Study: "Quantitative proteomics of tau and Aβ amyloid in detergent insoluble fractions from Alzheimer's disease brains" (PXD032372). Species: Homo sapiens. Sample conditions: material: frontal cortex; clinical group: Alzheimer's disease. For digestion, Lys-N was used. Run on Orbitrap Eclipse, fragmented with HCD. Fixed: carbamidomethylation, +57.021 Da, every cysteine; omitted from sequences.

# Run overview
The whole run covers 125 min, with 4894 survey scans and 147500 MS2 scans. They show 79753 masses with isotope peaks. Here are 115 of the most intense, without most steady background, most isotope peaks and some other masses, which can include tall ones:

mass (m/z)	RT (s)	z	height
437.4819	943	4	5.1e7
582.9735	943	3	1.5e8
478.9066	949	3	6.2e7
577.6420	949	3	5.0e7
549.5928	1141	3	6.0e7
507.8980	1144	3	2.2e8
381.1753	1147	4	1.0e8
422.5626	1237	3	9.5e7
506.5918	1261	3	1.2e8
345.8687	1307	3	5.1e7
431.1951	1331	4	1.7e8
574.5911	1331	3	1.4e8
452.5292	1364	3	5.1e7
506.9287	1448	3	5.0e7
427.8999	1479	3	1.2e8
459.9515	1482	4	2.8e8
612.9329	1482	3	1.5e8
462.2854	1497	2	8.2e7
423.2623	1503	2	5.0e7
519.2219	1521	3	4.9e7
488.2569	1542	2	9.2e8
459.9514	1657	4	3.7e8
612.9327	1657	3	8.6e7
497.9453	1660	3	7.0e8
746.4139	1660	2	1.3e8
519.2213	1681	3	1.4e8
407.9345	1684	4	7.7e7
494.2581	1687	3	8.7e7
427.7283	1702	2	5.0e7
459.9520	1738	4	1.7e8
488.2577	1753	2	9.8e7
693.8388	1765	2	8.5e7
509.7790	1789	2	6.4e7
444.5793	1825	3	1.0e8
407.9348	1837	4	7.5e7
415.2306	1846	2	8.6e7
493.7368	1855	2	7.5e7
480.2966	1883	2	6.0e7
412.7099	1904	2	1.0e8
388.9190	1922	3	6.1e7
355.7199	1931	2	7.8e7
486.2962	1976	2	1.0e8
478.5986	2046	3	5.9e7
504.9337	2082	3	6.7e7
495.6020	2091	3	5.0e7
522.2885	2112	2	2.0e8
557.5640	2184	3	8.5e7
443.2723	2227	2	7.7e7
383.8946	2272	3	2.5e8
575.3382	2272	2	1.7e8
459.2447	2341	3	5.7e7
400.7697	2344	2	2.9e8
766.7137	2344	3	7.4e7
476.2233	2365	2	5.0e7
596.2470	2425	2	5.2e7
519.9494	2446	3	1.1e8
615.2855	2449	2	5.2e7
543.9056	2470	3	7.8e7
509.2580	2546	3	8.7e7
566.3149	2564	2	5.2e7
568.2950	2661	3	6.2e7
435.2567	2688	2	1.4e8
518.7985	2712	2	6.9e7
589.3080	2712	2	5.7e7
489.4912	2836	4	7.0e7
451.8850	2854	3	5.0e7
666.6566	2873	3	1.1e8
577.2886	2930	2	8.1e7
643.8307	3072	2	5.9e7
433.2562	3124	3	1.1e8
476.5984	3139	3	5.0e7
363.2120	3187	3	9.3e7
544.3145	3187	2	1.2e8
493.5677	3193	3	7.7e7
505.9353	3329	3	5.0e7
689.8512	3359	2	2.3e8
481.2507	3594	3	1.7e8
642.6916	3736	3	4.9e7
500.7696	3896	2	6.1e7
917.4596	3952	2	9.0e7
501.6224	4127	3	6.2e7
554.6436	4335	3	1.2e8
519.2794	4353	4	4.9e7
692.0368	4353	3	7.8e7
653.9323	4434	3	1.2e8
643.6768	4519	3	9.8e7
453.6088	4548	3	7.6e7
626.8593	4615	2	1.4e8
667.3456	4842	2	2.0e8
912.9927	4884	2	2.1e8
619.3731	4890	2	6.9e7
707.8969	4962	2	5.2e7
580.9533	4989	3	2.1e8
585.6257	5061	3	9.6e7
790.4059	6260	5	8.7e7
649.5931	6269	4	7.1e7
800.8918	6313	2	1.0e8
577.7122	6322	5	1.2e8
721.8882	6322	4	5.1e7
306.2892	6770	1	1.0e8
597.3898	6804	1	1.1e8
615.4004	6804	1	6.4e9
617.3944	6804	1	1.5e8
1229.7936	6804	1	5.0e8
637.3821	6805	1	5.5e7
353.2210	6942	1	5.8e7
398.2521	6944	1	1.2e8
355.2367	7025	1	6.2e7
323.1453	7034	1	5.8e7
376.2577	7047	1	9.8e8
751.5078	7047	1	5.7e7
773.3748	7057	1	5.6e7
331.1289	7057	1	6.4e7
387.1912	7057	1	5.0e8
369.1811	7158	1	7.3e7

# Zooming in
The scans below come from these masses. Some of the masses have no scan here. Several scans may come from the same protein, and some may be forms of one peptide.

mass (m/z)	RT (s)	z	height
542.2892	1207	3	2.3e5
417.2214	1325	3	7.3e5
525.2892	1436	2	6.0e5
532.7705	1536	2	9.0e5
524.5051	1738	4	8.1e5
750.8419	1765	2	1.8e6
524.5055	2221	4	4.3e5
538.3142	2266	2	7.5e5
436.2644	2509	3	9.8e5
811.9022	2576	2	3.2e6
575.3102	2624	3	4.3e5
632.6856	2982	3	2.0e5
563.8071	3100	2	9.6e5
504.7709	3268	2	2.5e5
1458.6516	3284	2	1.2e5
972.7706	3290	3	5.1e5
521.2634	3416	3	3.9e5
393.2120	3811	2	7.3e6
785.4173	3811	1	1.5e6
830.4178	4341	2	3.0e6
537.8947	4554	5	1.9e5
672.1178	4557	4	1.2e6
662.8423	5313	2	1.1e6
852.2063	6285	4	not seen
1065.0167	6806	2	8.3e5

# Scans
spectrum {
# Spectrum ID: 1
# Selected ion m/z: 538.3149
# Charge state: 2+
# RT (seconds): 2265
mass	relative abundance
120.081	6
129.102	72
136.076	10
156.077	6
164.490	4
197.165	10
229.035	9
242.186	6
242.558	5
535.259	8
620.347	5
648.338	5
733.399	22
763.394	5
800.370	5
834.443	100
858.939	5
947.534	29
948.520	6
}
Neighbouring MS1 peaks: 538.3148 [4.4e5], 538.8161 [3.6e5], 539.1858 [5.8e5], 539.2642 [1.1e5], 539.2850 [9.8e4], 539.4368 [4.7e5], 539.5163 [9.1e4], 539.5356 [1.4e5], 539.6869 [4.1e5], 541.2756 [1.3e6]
Ion assignments:
mz,ion
733.399,y7
834.443,y8 +T
947.534,y9 +I
242.186,b2 +KI
620.347,b6
136.076,Imm-Y
Top candidate: KITGGYRLPA - 90%
Source protein: ADP-ribose glycohydrolase MACROD1 (MACROD1, Q9BQ69)

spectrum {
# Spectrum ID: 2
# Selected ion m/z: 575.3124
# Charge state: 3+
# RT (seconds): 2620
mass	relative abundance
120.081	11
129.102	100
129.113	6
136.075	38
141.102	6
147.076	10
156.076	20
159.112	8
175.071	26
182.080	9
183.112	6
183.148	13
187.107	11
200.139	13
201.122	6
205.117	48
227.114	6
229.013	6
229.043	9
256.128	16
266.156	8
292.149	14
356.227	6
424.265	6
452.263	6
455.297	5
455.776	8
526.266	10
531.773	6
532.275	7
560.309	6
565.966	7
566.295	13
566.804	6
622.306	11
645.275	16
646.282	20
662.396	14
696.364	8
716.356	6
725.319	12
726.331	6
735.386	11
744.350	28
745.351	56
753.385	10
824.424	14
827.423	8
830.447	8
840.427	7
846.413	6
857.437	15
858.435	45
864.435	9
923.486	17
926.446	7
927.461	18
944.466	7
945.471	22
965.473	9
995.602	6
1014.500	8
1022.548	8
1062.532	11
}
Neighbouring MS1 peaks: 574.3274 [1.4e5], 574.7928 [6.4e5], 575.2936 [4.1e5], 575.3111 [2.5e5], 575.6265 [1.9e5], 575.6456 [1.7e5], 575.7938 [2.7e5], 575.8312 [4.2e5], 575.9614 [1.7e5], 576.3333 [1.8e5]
Ion assignments:
mz,ion
622.306,y6
735.386,y7 +L
864.435,y8 +E
965.473,y9 +T
1062.532,y10 +P
531.773,y10^2
452.263,b4
662.396,b6 +PL
846.413,y8-H2O
266.156,b5-H2O^2
424.265,a4
532.275,y10^2 M+1
Top candidate: KHSVPLPTELSSEAKT - 90%
Source protein: MICOS complex subunit MIC27 (APOOL, Q6UXV4)

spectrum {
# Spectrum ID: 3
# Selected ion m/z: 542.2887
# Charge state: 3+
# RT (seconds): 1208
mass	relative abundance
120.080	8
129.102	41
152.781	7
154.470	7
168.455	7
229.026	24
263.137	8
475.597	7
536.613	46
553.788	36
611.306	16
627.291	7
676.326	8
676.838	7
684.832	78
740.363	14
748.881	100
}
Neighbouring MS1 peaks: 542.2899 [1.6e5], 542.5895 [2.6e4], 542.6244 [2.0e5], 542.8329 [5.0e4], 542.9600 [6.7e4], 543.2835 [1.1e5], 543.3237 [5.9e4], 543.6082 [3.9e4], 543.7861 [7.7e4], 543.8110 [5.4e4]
Ion assignments:
mz,ion
263.137,y2 +PF
553.788,y9^2
611.306,y10^2 +D
684.832,y11^2 +F
748.881,y12^2 +K
129.102,b2^2 +KK
740.363,y12-NH3^2
676.326,b6-NH3
536.613,parent-NH3^3
120.080,Imm-F
Top candidate: KKFDSSRDRNKPF - 90%
Source protein: Peptidyl-prolyl cis-trans isomerase FKBP1A (FKBP1A, P62942) (or a close relative)

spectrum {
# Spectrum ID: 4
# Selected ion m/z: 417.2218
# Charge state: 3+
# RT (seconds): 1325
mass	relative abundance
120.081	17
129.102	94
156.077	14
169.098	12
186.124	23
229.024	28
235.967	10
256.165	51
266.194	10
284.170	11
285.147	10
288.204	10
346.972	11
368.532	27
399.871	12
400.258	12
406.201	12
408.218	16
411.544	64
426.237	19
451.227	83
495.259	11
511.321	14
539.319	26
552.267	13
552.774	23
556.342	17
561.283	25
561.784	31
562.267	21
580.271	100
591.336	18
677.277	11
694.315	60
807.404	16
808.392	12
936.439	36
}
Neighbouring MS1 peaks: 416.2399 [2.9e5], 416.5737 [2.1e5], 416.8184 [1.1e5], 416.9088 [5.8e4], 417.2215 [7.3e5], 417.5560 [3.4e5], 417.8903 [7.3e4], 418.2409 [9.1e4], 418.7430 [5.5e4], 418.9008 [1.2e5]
Ion assignments:
mz,ion
451.227,y3 +FRE
580.271,y4 +E
694.315,y5 +N
807.404,y6 +L
936.439,y7 +E
561.283,y9^2 +GK
186.124,b2 +KG
556.342,b5 +KEL
562.267,y4-H2O
552.774,y9-NH3^2
169.098,b2-NH3
426.237,b4-NH3
539.319,b5-NH3
411.544,parent-NH3^3
120.081,Imm-F
561.784,y9^2 M+1
Top candidate: KGKELNEFRE - 99%
Source protein: Prefoldin subunit 2 (PFDN2, Q9UHV9)

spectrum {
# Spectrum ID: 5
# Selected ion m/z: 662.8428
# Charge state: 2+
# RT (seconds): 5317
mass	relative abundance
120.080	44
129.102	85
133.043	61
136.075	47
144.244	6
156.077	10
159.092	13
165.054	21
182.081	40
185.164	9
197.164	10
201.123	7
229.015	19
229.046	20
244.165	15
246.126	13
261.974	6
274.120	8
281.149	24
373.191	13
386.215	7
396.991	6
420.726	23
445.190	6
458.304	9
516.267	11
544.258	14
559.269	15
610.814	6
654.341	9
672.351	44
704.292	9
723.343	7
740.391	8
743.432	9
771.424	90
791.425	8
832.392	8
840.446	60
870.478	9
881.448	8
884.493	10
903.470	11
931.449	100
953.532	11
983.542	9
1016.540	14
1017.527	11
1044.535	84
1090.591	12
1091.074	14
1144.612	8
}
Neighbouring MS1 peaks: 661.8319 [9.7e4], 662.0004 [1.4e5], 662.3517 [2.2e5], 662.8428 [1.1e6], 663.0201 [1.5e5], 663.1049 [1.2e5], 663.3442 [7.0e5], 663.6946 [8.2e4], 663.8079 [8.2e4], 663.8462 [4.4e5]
Ion assignments:
mz,ion
182.081,y1 +Y
281.149,y2 +V
881.448,y7
559.269,b5
672.351,b6 +L
771.424,b7 +V
386.215,b7^2
931.449,b8 +C
1044.535,b9 +L
743.432,a7
1016.540,a9
201.123,int(VT)
246.126,int(CL-CO)
274.120,int(CL)
373.191,int(LVC)
445.190,int(TDDL)
133.043,Imm-C(cam)
136.075,Imm-Y
Top candidate: KVTDDLVCLVY - 99%
Source protein: Signal recognition particle 9 kDa protein (SRP9, P49458)

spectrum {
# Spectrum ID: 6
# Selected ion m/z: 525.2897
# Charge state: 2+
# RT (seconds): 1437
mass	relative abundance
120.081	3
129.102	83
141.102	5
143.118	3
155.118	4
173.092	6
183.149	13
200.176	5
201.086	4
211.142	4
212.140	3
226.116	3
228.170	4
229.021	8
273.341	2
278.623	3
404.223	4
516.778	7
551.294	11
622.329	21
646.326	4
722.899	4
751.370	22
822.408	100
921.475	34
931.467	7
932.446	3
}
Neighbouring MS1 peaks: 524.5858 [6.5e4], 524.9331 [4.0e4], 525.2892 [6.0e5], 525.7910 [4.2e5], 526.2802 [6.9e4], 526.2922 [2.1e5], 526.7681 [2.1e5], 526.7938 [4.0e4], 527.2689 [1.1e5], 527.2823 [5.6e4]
Ion assignments:
mz,ion
404.223,y4
551.294,y5 +F
622.329,y6 +A
751.370,y7 +E
822.408,y8 +A
921.475,y9 +V
228.170,b2 +KV
211.142,b2-NH3
200.176,a2
516.778,parent-NH3^2
173.092,int(AE-CO)
201.086,int(AE)
120.081,Imm-F
Top candidate: KVAEAFARTG - 99%
Source protein: Glycerol-3-phosphate dehydrogenase [NAD(+)], cytoplasmic (GPD1, P21695)

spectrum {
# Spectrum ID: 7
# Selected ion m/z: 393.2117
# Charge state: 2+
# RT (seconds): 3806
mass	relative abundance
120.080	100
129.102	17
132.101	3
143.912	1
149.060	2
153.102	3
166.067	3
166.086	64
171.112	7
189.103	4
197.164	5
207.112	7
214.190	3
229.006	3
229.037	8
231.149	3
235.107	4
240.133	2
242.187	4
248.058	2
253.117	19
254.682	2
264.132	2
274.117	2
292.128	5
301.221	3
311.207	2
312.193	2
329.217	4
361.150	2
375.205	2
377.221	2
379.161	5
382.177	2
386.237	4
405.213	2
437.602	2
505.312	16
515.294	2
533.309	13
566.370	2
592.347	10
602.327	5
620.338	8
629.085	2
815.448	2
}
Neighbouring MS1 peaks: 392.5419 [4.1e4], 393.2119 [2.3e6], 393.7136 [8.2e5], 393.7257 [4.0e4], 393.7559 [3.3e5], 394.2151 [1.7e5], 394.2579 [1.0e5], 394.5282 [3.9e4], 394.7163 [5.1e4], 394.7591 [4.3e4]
Ion assignments:
mz,ion
166.086,y1 +F
253.117,y2 +S
242.187,b2 +KL
329.217,b3 +S
386.237,b4 +G
533.309,b5 +F
620.338,b6 +S
235.107,y2-H2O
382.177,y3-H2O
311.207,b3-H2O
312.193,b3-NH3
515.294,b5-H2O
602.327,b6-H2O
214.190,a2
301.221,a3
505.312,a5
592.347,a6
274.117,int(SGF-H2O)
292.128,int(SGF)
379.161,int(SGFS)
405.213,int(LSGF)
120.080,Imm-F
Top candidate: KLSGFSF - 90%
Source protein: Myristoylated alanine-rich C-kinase substrate (MARCKS, P29966)

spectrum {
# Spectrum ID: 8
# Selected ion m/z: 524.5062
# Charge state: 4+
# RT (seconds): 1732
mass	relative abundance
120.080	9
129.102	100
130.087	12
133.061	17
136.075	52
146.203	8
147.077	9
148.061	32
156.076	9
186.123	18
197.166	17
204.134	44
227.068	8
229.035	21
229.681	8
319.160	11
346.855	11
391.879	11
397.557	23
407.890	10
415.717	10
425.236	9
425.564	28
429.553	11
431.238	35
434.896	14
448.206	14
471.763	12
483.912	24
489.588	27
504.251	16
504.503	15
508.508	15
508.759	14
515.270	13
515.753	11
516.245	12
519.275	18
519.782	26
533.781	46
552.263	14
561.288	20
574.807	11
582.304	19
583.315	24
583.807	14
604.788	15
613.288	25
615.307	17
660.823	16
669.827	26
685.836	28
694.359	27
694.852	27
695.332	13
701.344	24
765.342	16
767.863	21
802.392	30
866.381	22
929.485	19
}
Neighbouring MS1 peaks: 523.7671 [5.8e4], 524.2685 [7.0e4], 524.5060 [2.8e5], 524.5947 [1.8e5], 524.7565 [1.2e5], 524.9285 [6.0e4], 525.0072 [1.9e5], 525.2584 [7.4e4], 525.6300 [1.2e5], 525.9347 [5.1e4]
Ion assignments:
mz,ion
204.134,y2 +GK
319.160,y3 +D
448.206,y4 +E
561.288,y5 +L
765.342,y7 +GM[Oxidation]
866.381,y8 +T
415.717,b7^2
929.485,b8 +V
533.781,b9^2 +H
615.307,b10^2 +Y
767.863,b13^2 +TGM[Oxidation]
129.102,y1-H2O
130.087,y1-NH3
186.123,y2-H2O
701.344,y7-CH4SO
802.392,y8-CH4SO
685.836,b12-NH3^2
508.508,parent-CH4SO^4
136.075,Imm-Y
508.759,parent-CH4SO^4 M+1
Top candidate: KRGQTCVVHYTGM[Oxidation]LEDGK - 99%
Source protein: Peptidyl-prolyl cis-trans isomerase FKBP1A (FKBP1A, P62942)

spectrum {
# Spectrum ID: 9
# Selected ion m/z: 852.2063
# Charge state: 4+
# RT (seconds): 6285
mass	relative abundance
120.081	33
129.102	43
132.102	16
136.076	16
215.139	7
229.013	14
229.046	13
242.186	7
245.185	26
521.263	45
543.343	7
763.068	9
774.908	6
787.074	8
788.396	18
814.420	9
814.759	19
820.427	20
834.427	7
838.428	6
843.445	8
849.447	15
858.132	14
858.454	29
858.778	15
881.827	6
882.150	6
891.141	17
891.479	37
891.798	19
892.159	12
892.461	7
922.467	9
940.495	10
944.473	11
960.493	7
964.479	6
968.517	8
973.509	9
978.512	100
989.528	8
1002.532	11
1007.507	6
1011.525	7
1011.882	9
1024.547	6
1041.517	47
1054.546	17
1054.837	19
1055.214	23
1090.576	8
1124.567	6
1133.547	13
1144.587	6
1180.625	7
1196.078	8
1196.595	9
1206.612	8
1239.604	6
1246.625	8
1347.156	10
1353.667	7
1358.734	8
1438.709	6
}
Ion assignments:
mz,ion
132.102,y1 +L
245.185,y2 +L
242.186,b2 +KL
543.343,b5 +TIS
989.528,b9
1438.709,b14
788.396,b15^2 +H
978.512,b19^2
763.068,b22^3 +PPH
820.427,b24^3 +AT
858.132,b25^3 +L
891.141,b26^3 +V
1011.525,b29^3 +FDV
1054.546,b30^3 +E
120.081,Imm-F
136.076,Imm-Y
891.479,b26^3 M+1
Top candidate: KLTISPDYAYGATGHPGIIPPHATLVFDVELL - 90%
Source protein: Peptidyl-prolyl cis-trans isomerase FKBP1A (FKBP1A, P62942) (or a close relative)

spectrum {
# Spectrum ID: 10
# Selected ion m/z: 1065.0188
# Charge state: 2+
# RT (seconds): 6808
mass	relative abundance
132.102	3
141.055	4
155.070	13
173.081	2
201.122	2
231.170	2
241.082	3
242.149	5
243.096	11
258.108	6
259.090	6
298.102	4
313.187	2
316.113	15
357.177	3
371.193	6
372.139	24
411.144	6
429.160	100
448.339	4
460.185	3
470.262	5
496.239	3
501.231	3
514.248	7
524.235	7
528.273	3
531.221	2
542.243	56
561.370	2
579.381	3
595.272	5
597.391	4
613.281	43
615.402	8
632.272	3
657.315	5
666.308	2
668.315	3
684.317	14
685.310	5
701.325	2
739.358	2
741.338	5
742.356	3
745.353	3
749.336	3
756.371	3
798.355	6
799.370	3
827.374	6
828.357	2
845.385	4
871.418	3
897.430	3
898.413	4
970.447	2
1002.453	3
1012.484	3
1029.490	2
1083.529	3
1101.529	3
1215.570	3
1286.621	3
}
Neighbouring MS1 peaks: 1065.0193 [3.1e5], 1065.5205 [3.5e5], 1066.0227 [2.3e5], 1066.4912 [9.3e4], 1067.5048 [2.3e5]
Ion assignments:
mz,ion
132.102,y1 +L
231.170,y2 +V
243.096,b2 +[Acetyl]-AE
372.139,b3 +E
429.160,b4 +G
542.243,b5 +I
613.281,b6 +A
684.317,b7 +A
741.338,b8 +G
798.355,b9 +G
897.430,b10 +V
470.262,y4-H2O
524.235,b5-H2O
595.272,b6-H2O
666.308,b7-H2O
514.248,a5
241.082,int(EE-H2O)
242.149,int(LQ)
258.108,int(QE)
259.090,int(EE)
298.102,int(EEG-H2O)
313.187,int(ALQ)
316.113,int(EEG)
357.177,int(QEV)
371.193,int(LQE)
460.185,int(MDVN)
Top candidate: [Acetyl]-AEEGIAAGGVMDVNTALQEVL - 99%
Source protein: Small ribosomal subunit protein eS12 (RPS12, P25398)

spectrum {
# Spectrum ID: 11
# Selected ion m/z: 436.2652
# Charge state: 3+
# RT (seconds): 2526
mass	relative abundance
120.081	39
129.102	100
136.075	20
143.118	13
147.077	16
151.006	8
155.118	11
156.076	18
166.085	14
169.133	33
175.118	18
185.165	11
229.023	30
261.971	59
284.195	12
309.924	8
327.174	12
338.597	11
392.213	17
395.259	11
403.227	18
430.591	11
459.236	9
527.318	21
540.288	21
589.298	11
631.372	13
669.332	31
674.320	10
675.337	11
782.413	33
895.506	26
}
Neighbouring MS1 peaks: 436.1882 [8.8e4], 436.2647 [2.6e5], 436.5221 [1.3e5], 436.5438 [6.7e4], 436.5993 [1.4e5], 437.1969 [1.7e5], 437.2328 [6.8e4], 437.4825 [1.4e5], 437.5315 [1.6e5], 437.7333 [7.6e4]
Ion assignments:
mz,ion
175.118,y1 +R
403.227,y3 +VE
540.288,y4 +H
669.332,y5 +E
782.413,y6 +L
895.506,y7 +L
395.259,b4-NH3
430.591,parent-NH3^3
284.195,int(AVL)
Top candidate: KAVLLLEHVER - 99%
Source protein: Long-chain-fatty-acid--CoA ligase 6 (ACSL6, Q9UKU0)

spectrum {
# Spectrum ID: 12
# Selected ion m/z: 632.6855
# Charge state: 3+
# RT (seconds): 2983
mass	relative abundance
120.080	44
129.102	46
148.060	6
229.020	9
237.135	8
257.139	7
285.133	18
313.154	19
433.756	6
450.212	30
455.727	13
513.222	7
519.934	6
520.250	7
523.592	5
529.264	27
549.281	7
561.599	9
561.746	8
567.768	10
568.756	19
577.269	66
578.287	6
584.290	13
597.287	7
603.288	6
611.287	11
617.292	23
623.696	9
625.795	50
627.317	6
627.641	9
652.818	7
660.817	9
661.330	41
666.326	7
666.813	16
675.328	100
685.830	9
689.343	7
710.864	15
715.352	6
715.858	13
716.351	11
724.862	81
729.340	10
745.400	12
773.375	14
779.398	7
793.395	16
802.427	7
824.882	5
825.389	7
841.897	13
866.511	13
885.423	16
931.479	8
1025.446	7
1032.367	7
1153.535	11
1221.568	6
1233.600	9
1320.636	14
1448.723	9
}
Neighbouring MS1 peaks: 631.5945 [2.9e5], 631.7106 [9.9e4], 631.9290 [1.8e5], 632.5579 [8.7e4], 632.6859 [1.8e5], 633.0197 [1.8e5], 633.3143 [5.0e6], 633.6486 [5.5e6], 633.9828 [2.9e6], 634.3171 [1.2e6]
Ion assignments:
mz,ion
866.511,y8
433.756,y8^2
237.135,b5^2
689.343,b7 +SE
802.427,b8 +I
931.479,b9 +E
Top candidate: KLGSSSEIEVPAKTTHVL - 90%
Source protein: MICOS complex subunit MIC27 (APOOL, Q6UXV4)

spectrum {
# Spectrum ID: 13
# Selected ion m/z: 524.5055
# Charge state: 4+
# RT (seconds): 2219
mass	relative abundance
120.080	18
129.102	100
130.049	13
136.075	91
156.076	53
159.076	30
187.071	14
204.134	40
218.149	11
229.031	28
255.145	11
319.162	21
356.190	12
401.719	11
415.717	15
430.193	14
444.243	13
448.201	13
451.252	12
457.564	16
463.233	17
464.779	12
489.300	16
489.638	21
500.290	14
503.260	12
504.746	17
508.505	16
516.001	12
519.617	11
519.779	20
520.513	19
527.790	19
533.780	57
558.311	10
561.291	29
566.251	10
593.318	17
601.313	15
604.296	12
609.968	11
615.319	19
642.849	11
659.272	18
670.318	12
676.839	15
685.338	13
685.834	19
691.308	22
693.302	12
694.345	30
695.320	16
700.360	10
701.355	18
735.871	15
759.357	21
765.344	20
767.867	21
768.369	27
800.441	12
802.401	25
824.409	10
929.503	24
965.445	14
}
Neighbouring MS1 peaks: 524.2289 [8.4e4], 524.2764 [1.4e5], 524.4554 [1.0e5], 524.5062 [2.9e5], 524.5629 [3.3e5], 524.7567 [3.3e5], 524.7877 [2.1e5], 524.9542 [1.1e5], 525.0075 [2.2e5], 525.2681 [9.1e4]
Same precursor as scan 8, but 8 min later. Recurring here: scan 8's b9^2, b10^2, b13^2, y2, y3, y4, y5 and y7.
Ion assignments:
mz,ion
204.134,y2 +GK
319.162,y3 +D
448.201,y4 +E
561.291,y5 +L
765.344,y7 +GM[Oxidation]
415.717,b7^2
929.503,b8 +V
533.780,b9^2 +H
356.190,b9^3
615.319,b10^2 +Y
694.345,b12^2 +TG
463.233,b12^3
767.867,b13^2 +M[Oxidation]
824.409,b14^2 +L
129.102,y1-H2O
430.193,y4-H2O
691.308,y6-NH3
685.338,b12-H2O^2
685.834,b12-NH3^2
759.357,b13-NH3^2
508.505,parent-CH4SO^4
136.075,Imm-Y
768.369,b13^2 M+1
Top candidate: KRGQTCVVHYTGM[Oxidation]LEDGK - 99%
Source protein: Peptidyl-prolyl cis-trans isomerase FKBP1A (FKBP1A, P62942)

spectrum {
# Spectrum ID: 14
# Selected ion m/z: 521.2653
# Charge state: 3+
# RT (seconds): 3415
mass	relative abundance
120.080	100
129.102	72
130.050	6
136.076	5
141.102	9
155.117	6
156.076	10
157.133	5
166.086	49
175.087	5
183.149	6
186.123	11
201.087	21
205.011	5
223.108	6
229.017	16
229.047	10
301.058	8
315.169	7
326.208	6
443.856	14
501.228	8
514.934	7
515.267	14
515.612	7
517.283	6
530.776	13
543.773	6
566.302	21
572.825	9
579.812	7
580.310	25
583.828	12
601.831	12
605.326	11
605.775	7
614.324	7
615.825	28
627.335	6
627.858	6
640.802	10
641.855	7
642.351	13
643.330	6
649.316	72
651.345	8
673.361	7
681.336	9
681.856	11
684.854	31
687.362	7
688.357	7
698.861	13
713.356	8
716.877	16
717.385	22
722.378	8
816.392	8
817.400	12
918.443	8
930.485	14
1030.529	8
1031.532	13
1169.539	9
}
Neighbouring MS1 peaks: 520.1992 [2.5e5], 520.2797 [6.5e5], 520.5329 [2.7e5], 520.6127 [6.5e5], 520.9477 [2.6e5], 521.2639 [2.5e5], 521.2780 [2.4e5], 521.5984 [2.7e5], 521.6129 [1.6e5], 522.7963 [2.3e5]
Ion assignments:
mz,ion
166.086,y1 +F
186.123,b2 +KG
315.169,b3 +E
501.228,b5 +GE
614.324,b6 +I
515.267,b9^2 +CVR
543.773,b10^2 +G
649.316,b12^2 +PN
698.861,b13^2 +V
640.802,b12-NH3^2
120.080,Imm-F
Top candidate: KGEGEICVRGPNVF - 99%
Source protein: Long-chain-fatty-acid--CoA ligase 6 (ACSL6, Q9UKU0)

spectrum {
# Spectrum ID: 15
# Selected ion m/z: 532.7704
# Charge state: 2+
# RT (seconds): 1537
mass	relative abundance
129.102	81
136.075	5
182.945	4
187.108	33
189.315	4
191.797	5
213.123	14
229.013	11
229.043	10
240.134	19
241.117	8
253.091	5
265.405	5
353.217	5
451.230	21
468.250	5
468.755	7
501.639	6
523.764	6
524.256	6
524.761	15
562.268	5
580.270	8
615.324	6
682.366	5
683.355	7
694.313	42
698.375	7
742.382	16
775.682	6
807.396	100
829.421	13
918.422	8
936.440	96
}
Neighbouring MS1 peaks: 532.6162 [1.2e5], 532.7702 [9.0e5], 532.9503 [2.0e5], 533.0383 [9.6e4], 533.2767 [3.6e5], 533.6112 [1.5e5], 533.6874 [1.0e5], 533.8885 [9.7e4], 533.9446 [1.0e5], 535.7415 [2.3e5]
Compared with scan 4, the neutral mass is about 185.12 Da lighter. Shared peaks include that scan's y3, y4, y5, y6 and y7.
Ion assignments:
mz,ion
451.230,y3 +FRE
580.270,y4 +E
694.313,y5 +N
807.396,y6 +L
936.440,y7 +E
918.422,y7-H2O
240.134,b2-H2O
241.117,b2-NH3
353.217,b3-H2O
523.764,parent-H2O^2
524.256,parent-NH3^2
Top candidate: KELNEFRE - 99%
Source protein: Prefoldin subunit 2 (PFDN2, Q9UHV9)

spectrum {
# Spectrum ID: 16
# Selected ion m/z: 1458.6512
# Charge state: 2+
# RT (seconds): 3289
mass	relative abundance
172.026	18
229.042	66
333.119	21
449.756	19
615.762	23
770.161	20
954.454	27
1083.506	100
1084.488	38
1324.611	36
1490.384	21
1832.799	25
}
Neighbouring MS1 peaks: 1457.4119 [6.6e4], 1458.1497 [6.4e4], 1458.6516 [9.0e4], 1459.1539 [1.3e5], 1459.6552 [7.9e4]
Ion assignments:
mz,ion
1832.799,y21
954.454,b10
1083.506,b11 +E
1324.611,b14 +PGS
Top candidate: KEAPAEGEAAEPGSPTAAEGEAASAASSTSSP as its M+1 isotope - 60%
Source protein: Myristoylated alanine-rich C-kinase substrate (MARCKS, P29966), if the peptide is right

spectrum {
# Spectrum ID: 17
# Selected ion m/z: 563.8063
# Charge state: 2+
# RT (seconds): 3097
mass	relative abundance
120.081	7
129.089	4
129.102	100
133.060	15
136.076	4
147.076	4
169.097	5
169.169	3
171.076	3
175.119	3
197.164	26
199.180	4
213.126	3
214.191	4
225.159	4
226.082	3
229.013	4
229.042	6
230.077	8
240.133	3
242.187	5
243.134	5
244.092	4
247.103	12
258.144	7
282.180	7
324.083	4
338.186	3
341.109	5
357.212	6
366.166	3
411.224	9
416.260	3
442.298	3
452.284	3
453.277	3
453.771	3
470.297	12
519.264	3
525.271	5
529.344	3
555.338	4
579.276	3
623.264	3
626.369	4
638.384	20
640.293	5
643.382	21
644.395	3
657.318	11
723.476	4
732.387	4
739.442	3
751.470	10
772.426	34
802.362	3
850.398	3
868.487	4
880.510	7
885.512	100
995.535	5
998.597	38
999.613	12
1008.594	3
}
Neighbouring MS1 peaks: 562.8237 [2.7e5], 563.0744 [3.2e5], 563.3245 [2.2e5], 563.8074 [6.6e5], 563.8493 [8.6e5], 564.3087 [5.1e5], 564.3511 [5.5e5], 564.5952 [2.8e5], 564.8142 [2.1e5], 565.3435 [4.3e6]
Ion assignments:
mz,ion
133.060,y1 +N
247.103,y2 +N
657.318,y6
258.144,b2 +KE
357.212,b3 +V
470.297,b4 +L
638.384,b6 +PA
751.470,b7 +L
880.510,b8 +E
230.077,y2-NH3
640.293,y6-NH3
240.133,b2-H2O
452.284,b4-H2O
442.298,a4
723.476,a7
Top candidate: KEVLPALENN - 99%
Source protein: Prefoldin subunit 2 (PFDN2, Q9UHV9)
Likely interfering peptide: KILENLRLQ (2+), giving y1 147.076, b2 242.187, y3 416.260, y4 529.344, y5 643.382, y6 772.426, y7 885.512, y8 998.597

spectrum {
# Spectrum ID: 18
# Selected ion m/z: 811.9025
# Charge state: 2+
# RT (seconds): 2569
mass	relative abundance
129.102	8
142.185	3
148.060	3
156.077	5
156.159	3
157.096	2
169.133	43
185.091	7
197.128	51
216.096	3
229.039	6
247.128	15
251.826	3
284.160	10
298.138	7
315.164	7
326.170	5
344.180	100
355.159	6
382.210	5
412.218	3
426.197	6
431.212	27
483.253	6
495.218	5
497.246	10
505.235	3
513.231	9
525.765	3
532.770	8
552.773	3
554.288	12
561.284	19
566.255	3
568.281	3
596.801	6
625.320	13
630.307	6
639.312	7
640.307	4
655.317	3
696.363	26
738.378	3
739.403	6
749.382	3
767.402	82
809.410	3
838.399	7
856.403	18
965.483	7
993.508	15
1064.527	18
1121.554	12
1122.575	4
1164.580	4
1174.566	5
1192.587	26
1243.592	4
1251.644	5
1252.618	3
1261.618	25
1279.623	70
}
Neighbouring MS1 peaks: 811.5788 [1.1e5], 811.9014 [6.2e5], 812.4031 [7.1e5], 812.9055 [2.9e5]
Ion assignments:
mz,ion
148.060,y1 +E
247.128,y2 +V
344.180,y3 +P
431.212,y4 +S
630.307,y7 +AGA
856.403,y9 +PE
315.164,b3 +KGE
412.218,b4 +P
483.253,b5 +A
554.288,b6 +A
625.320,b7 +A
696.363,b8 +A
767.402,b9 +A
993.508,b11 +PE
497.246,b11^2
1064.527,b12 +A
532.770,b12^2
1121.554,b13 +G
561.284,b13^2
1192.587,b14 +A
596.801,b14^2
1279.623,b15 +S
640.307,b15^2
738.378,b17^2 +PV
326.170,y3-H2O
838.399,y9-H2O
298.138,b3-NH3
749.382,b9-H2O
552.773,b13-NH3^2
1174.566,b14-H2O
1261.618,b15-H2O
739.403,a9
157.096,int(SP-CO)
169.133,int(PV-CO)
185.091,int(SP)
197.128,int(PV)
216.096,int(GAS)
284.160,int(SPV)
355.159,int(GEPA)
426.197,int(PEAGA)
513.231,int(PEAGAS)
Top candidate: KGEPAAAAAPEAGASPVE - 99%
Source protein: Myristoylated alanine-rich C-kinase substrate (MARCKS, P29966)

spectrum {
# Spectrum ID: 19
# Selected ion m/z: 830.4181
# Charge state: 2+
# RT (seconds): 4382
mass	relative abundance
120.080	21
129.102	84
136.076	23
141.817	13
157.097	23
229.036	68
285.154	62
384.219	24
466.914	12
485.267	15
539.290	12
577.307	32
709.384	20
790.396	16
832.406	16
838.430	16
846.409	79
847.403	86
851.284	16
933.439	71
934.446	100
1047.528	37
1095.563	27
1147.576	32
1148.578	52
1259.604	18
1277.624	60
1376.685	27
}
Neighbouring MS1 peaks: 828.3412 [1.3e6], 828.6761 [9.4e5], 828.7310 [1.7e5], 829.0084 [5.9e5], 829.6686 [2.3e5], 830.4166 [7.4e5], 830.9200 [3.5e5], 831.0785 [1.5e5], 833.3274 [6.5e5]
Ion assignments:
mz,ion
577.307,y5
846.409,y8 +PGD
933.439,y9 +S
1147.576,y11 +TI
157.097,b2 +GV
285.154,b3 +Q
384.219,b4 +V
709.384,b7-H2O
129.102,a2
120.080,Imm-F
Top candidate: GVQVETISPGDGRTFP - 90%
Source protein: Peptidyl-prolyl cis-trans isomerase FKBP1A (FKBP1A, P62942)

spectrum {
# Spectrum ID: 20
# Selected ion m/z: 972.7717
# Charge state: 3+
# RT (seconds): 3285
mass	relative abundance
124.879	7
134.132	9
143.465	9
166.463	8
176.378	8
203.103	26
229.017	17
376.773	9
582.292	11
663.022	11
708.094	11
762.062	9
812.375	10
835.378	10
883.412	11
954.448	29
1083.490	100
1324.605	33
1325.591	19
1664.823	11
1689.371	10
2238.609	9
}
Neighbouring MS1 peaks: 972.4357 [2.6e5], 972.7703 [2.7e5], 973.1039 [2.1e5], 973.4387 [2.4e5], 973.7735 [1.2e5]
Ion assignments:
mz,ion
203.103,y2 +SP
812.375,b8
883.412,b9 +A
954.448,b10 +A
1083.490,b11 +E
1324.605,b14 +PGS
Top candidate: KEAPAEGEAAEPGSPTAAEGEAASAASSTSSP as its M+1 isotope - 60%
Source protein: Myristoylated alanine-rich C-kinase substrate (MARCKS, P29966), if the peptide is right

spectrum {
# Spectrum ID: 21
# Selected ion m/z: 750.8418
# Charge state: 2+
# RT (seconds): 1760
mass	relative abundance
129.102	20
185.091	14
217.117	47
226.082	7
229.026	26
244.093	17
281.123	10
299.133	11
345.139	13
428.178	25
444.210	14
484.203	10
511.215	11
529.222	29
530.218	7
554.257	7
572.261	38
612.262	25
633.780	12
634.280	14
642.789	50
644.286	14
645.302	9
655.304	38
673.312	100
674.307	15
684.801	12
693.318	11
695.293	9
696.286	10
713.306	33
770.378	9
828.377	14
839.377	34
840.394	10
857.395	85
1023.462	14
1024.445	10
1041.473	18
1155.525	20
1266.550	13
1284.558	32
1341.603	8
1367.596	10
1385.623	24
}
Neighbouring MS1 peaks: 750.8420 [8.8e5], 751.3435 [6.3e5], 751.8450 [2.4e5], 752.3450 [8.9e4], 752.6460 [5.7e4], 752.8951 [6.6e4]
Ion assignments:
mz,ion
217.117,y2 +TP
644.286,y6
828.377,y8 +PS
444.210,b4
572.261,b6 +GA
673.312,b7 +T
770.378,b8 +P
857.395,b9 +S
1041.473,b11 +PS
1155.525,b12 +N
1284.558,b13 +E
642.789,b13^2
1385.623,b14 +T
693.318,b14^2
529.222,y5-H2O
530.218,y5-NH3
713.306,y7-H2O
484.203,b5-NH3
554.257,b6-H2O
655.304,b7-H2O
839.377,b9-H2O
1023.462,b11-H2O
1024.445,b11-NH3
1266.550,b13-H2O
633.780,b13-H2O^2
634.280,b13-NH3^2
1367.596,b14-H2O
684.801,b14-NH3^2
185.091,int(PS)
226.082,int(NE-H2O)
244.093,int(NE)
281.123,int(PSN-H2O)
299.133,int(PSN)
345.139,int(NET)
428.178,int(PSNE)
612.262,int(PSPSNE)
Top candidate: KAEDGATPSPSNETP - 99%
Source protein: Myristoylated alanine-rich C-kinase substrate (MARCKS, P29966)

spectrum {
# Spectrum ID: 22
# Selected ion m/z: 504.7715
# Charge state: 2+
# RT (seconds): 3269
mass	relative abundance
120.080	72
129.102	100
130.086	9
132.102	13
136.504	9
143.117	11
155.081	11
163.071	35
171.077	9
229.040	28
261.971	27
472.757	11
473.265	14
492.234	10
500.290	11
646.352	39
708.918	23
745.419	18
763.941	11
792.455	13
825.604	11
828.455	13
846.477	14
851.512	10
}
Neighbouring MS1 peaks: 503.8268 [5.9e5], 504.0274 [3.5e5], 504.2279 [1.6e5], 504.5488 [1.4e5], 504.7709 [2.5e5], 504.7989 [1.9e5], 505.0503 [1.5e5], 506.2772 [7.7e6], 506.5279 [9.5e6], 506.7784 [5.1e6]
Ion assignments:
mz,ion
163.071,y2 +SG
646.352,b6
745.419,b7 +V
846.477,b8 +T
828.455,b8-H2O
120.080,Imm-F
Top candidate: KGVVFDVTSG - 90%
Source protein: Neudesin (NENF, Q9UMX5)

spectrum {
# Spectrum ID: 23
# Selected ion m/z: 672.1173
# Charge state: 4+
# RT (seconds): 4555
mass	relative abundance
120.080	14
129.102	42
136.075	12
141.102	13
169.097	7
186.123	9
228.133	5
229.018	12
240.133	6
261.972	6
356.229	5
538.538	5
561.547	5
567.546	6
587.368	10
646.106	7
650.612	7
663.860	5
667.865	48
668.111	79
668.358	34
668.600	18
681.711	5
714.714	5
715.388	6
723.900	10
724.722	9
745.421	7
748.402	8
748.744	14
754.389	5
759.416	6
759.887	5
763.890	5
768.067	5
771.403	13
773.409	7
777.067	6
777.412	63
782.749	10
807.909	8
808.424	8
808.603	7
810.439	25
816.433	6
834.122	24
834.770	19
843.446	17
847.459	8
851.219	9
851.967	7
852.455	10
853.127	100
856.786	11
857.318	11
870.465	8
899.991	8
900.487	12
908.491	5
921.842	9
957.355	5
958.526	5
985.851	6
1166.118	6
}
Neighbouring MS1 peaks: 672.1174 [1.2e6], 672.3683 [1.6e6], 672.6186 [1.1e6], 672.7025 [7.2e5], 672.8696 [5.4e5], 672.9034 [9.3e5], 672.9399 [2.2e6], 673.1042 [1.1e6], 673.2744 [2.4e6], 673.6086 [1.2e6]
Ion assignments:
mz,ion
816.433,y14^2
851.967,y15^2 +A
908.491,y16^2 +I
681.711,y18^3 +QV
724.722,y19^3 +E
748.402,y20^3 +A
777.412,y21^3 +S
810.439,y22^3 +V
834.122,y23^3 +A
853.127,y24^3 +G
186.123,b2 +KG
356.229,b4 +AV
771.403,b8
870.465,b9 +V
843.446,y15-NH3^2
899.991,y16-NH3^2
169.097,b2-NH3
240.133,b3-NH3
120.080,b3-H2O^2
852.455,b9-H2O
667.865,parent-NH3^4
228.133,int(QV)
668.111,parent-NH3^4 M+1
668.358,parent-NH3^4 M+2
900.487,y16-NH3^2 M+1
Top candidate: KGAVSAEQVIAGFNRLRQEQRGLAS - 90%
Source protein: Prefoldin subunit 2 (PFDN2, Q9UHV9)

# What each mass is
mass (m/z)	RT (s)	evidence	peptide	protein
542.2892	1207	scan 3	KKFDSSRDRNKPF	FKBP1A (or a close relative)
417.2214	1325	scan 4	KGKELNEFRE	PFDN2
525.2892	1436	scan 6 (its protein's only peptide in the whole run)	KVAEAFARTG	GPD1 (rests on one peptide)
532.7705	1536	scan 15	KELNEFRE	PFDN2
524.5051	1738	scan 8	KRGQTCVVHYTGM[Oxidation]LEDGK	FKBP1A
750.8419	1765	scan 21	KAEDGATPSPSNETP	MARCKS
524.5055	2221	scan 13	KRGQTCVVHYTGM[Oxidation]LEDGK	FKBP1A
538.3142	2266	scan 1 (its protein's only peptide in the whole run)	KITGGYRLPA	MACROD1 (rests on one peptide)
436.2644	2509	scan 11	KAVLLLEHVER	ACSL6
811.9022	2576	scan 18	KGEPAAAAAPEAGASPVE	MARCKS
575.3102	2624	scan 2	KHSVPLPTELSSEAKT	APOOL
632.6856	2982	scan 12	KLGSSSEIEVPAKTTHVL	APOOL
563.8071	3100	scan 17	KEVLPALENN	PFDN2
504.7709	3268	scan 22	KGVVFDVTSG	NENF
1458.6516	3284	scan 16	KEAPAEGEAAEPGSPTAAEGEAASAASSTSSP as its M+1 isotope (uncertain)	MARCKS, if the peptide is right
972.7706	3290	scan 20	KEAPAEGEAAEPGSPTAAEGEAASAASSTSSP as its M+1 isotope (uncertain)	MARCKS, if the peptide is right
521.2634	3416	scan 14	KGEGEICVRGPNVF	ACSL6
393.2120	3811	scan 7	KLSGFSF	MARCKS
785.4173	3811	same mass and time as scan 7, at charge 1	KLSGFSF	MARCKS
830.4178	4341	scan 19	GVQVETISPGDGRTFP	FKBP1A
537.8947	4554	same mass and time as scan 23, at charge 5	KGAVSAEQVIAGFNRLRQEQRGLAS	PFDN2
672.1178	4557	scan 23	KGAVSAEQVIAGFNRLRQEQRGLAS	PFDN2
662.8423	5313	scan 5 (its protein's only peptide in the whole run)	KVTDDLVCLVY	SRP9 (rests on one peptide)
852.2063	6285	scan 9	KLTISPDYAYGATGHPGIIPPHATLVFDVELL	FKBP1A (or a close relative)
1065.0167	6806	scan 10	[Acetyl]-AEEGIAAGGVMDVNTALQEVL	RPS12

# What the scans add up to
- Scans 2 and 12: 2 peptides of MICOS complex subunit MIC27 (APOOL, Q6UXV4). These scans cover residues 200-233 of its 268 residues.
- Scans 3, 8, 9, 13 and 19: 4 peptides of Peptidyl-prolyl cis-trans isomerase FKBP1A (FKBP1A, P62942). These scans cover residues 2-47 and 74-105 of its 108 residues. 2 of the peptides could also come from a close relative.
- Scans 4, 15, 17 and 23: 4 peptides of Prefoldin subunit 2 (PFDN2, Q9UHV9). These scans cover residues 18-42, 84-93 and 111-120 of its 154 residues.
- Scans 7, 18 and 21: 3 peptides of Myristoylated alanine-rich C-kinase substrate (MARCKS, P29966). These scans cover residues 87-104, 137-151 and 165-171 of its 332 residues. Scans 16 and 20 may belong here too.
- Scans 11 and 14: 2 peptides of Long-chain-fatty-acid--CoA ligase 6 (ACSL6, Q9UKU0). These scans cover residues 205-215 and 503-516 of its 697 residues.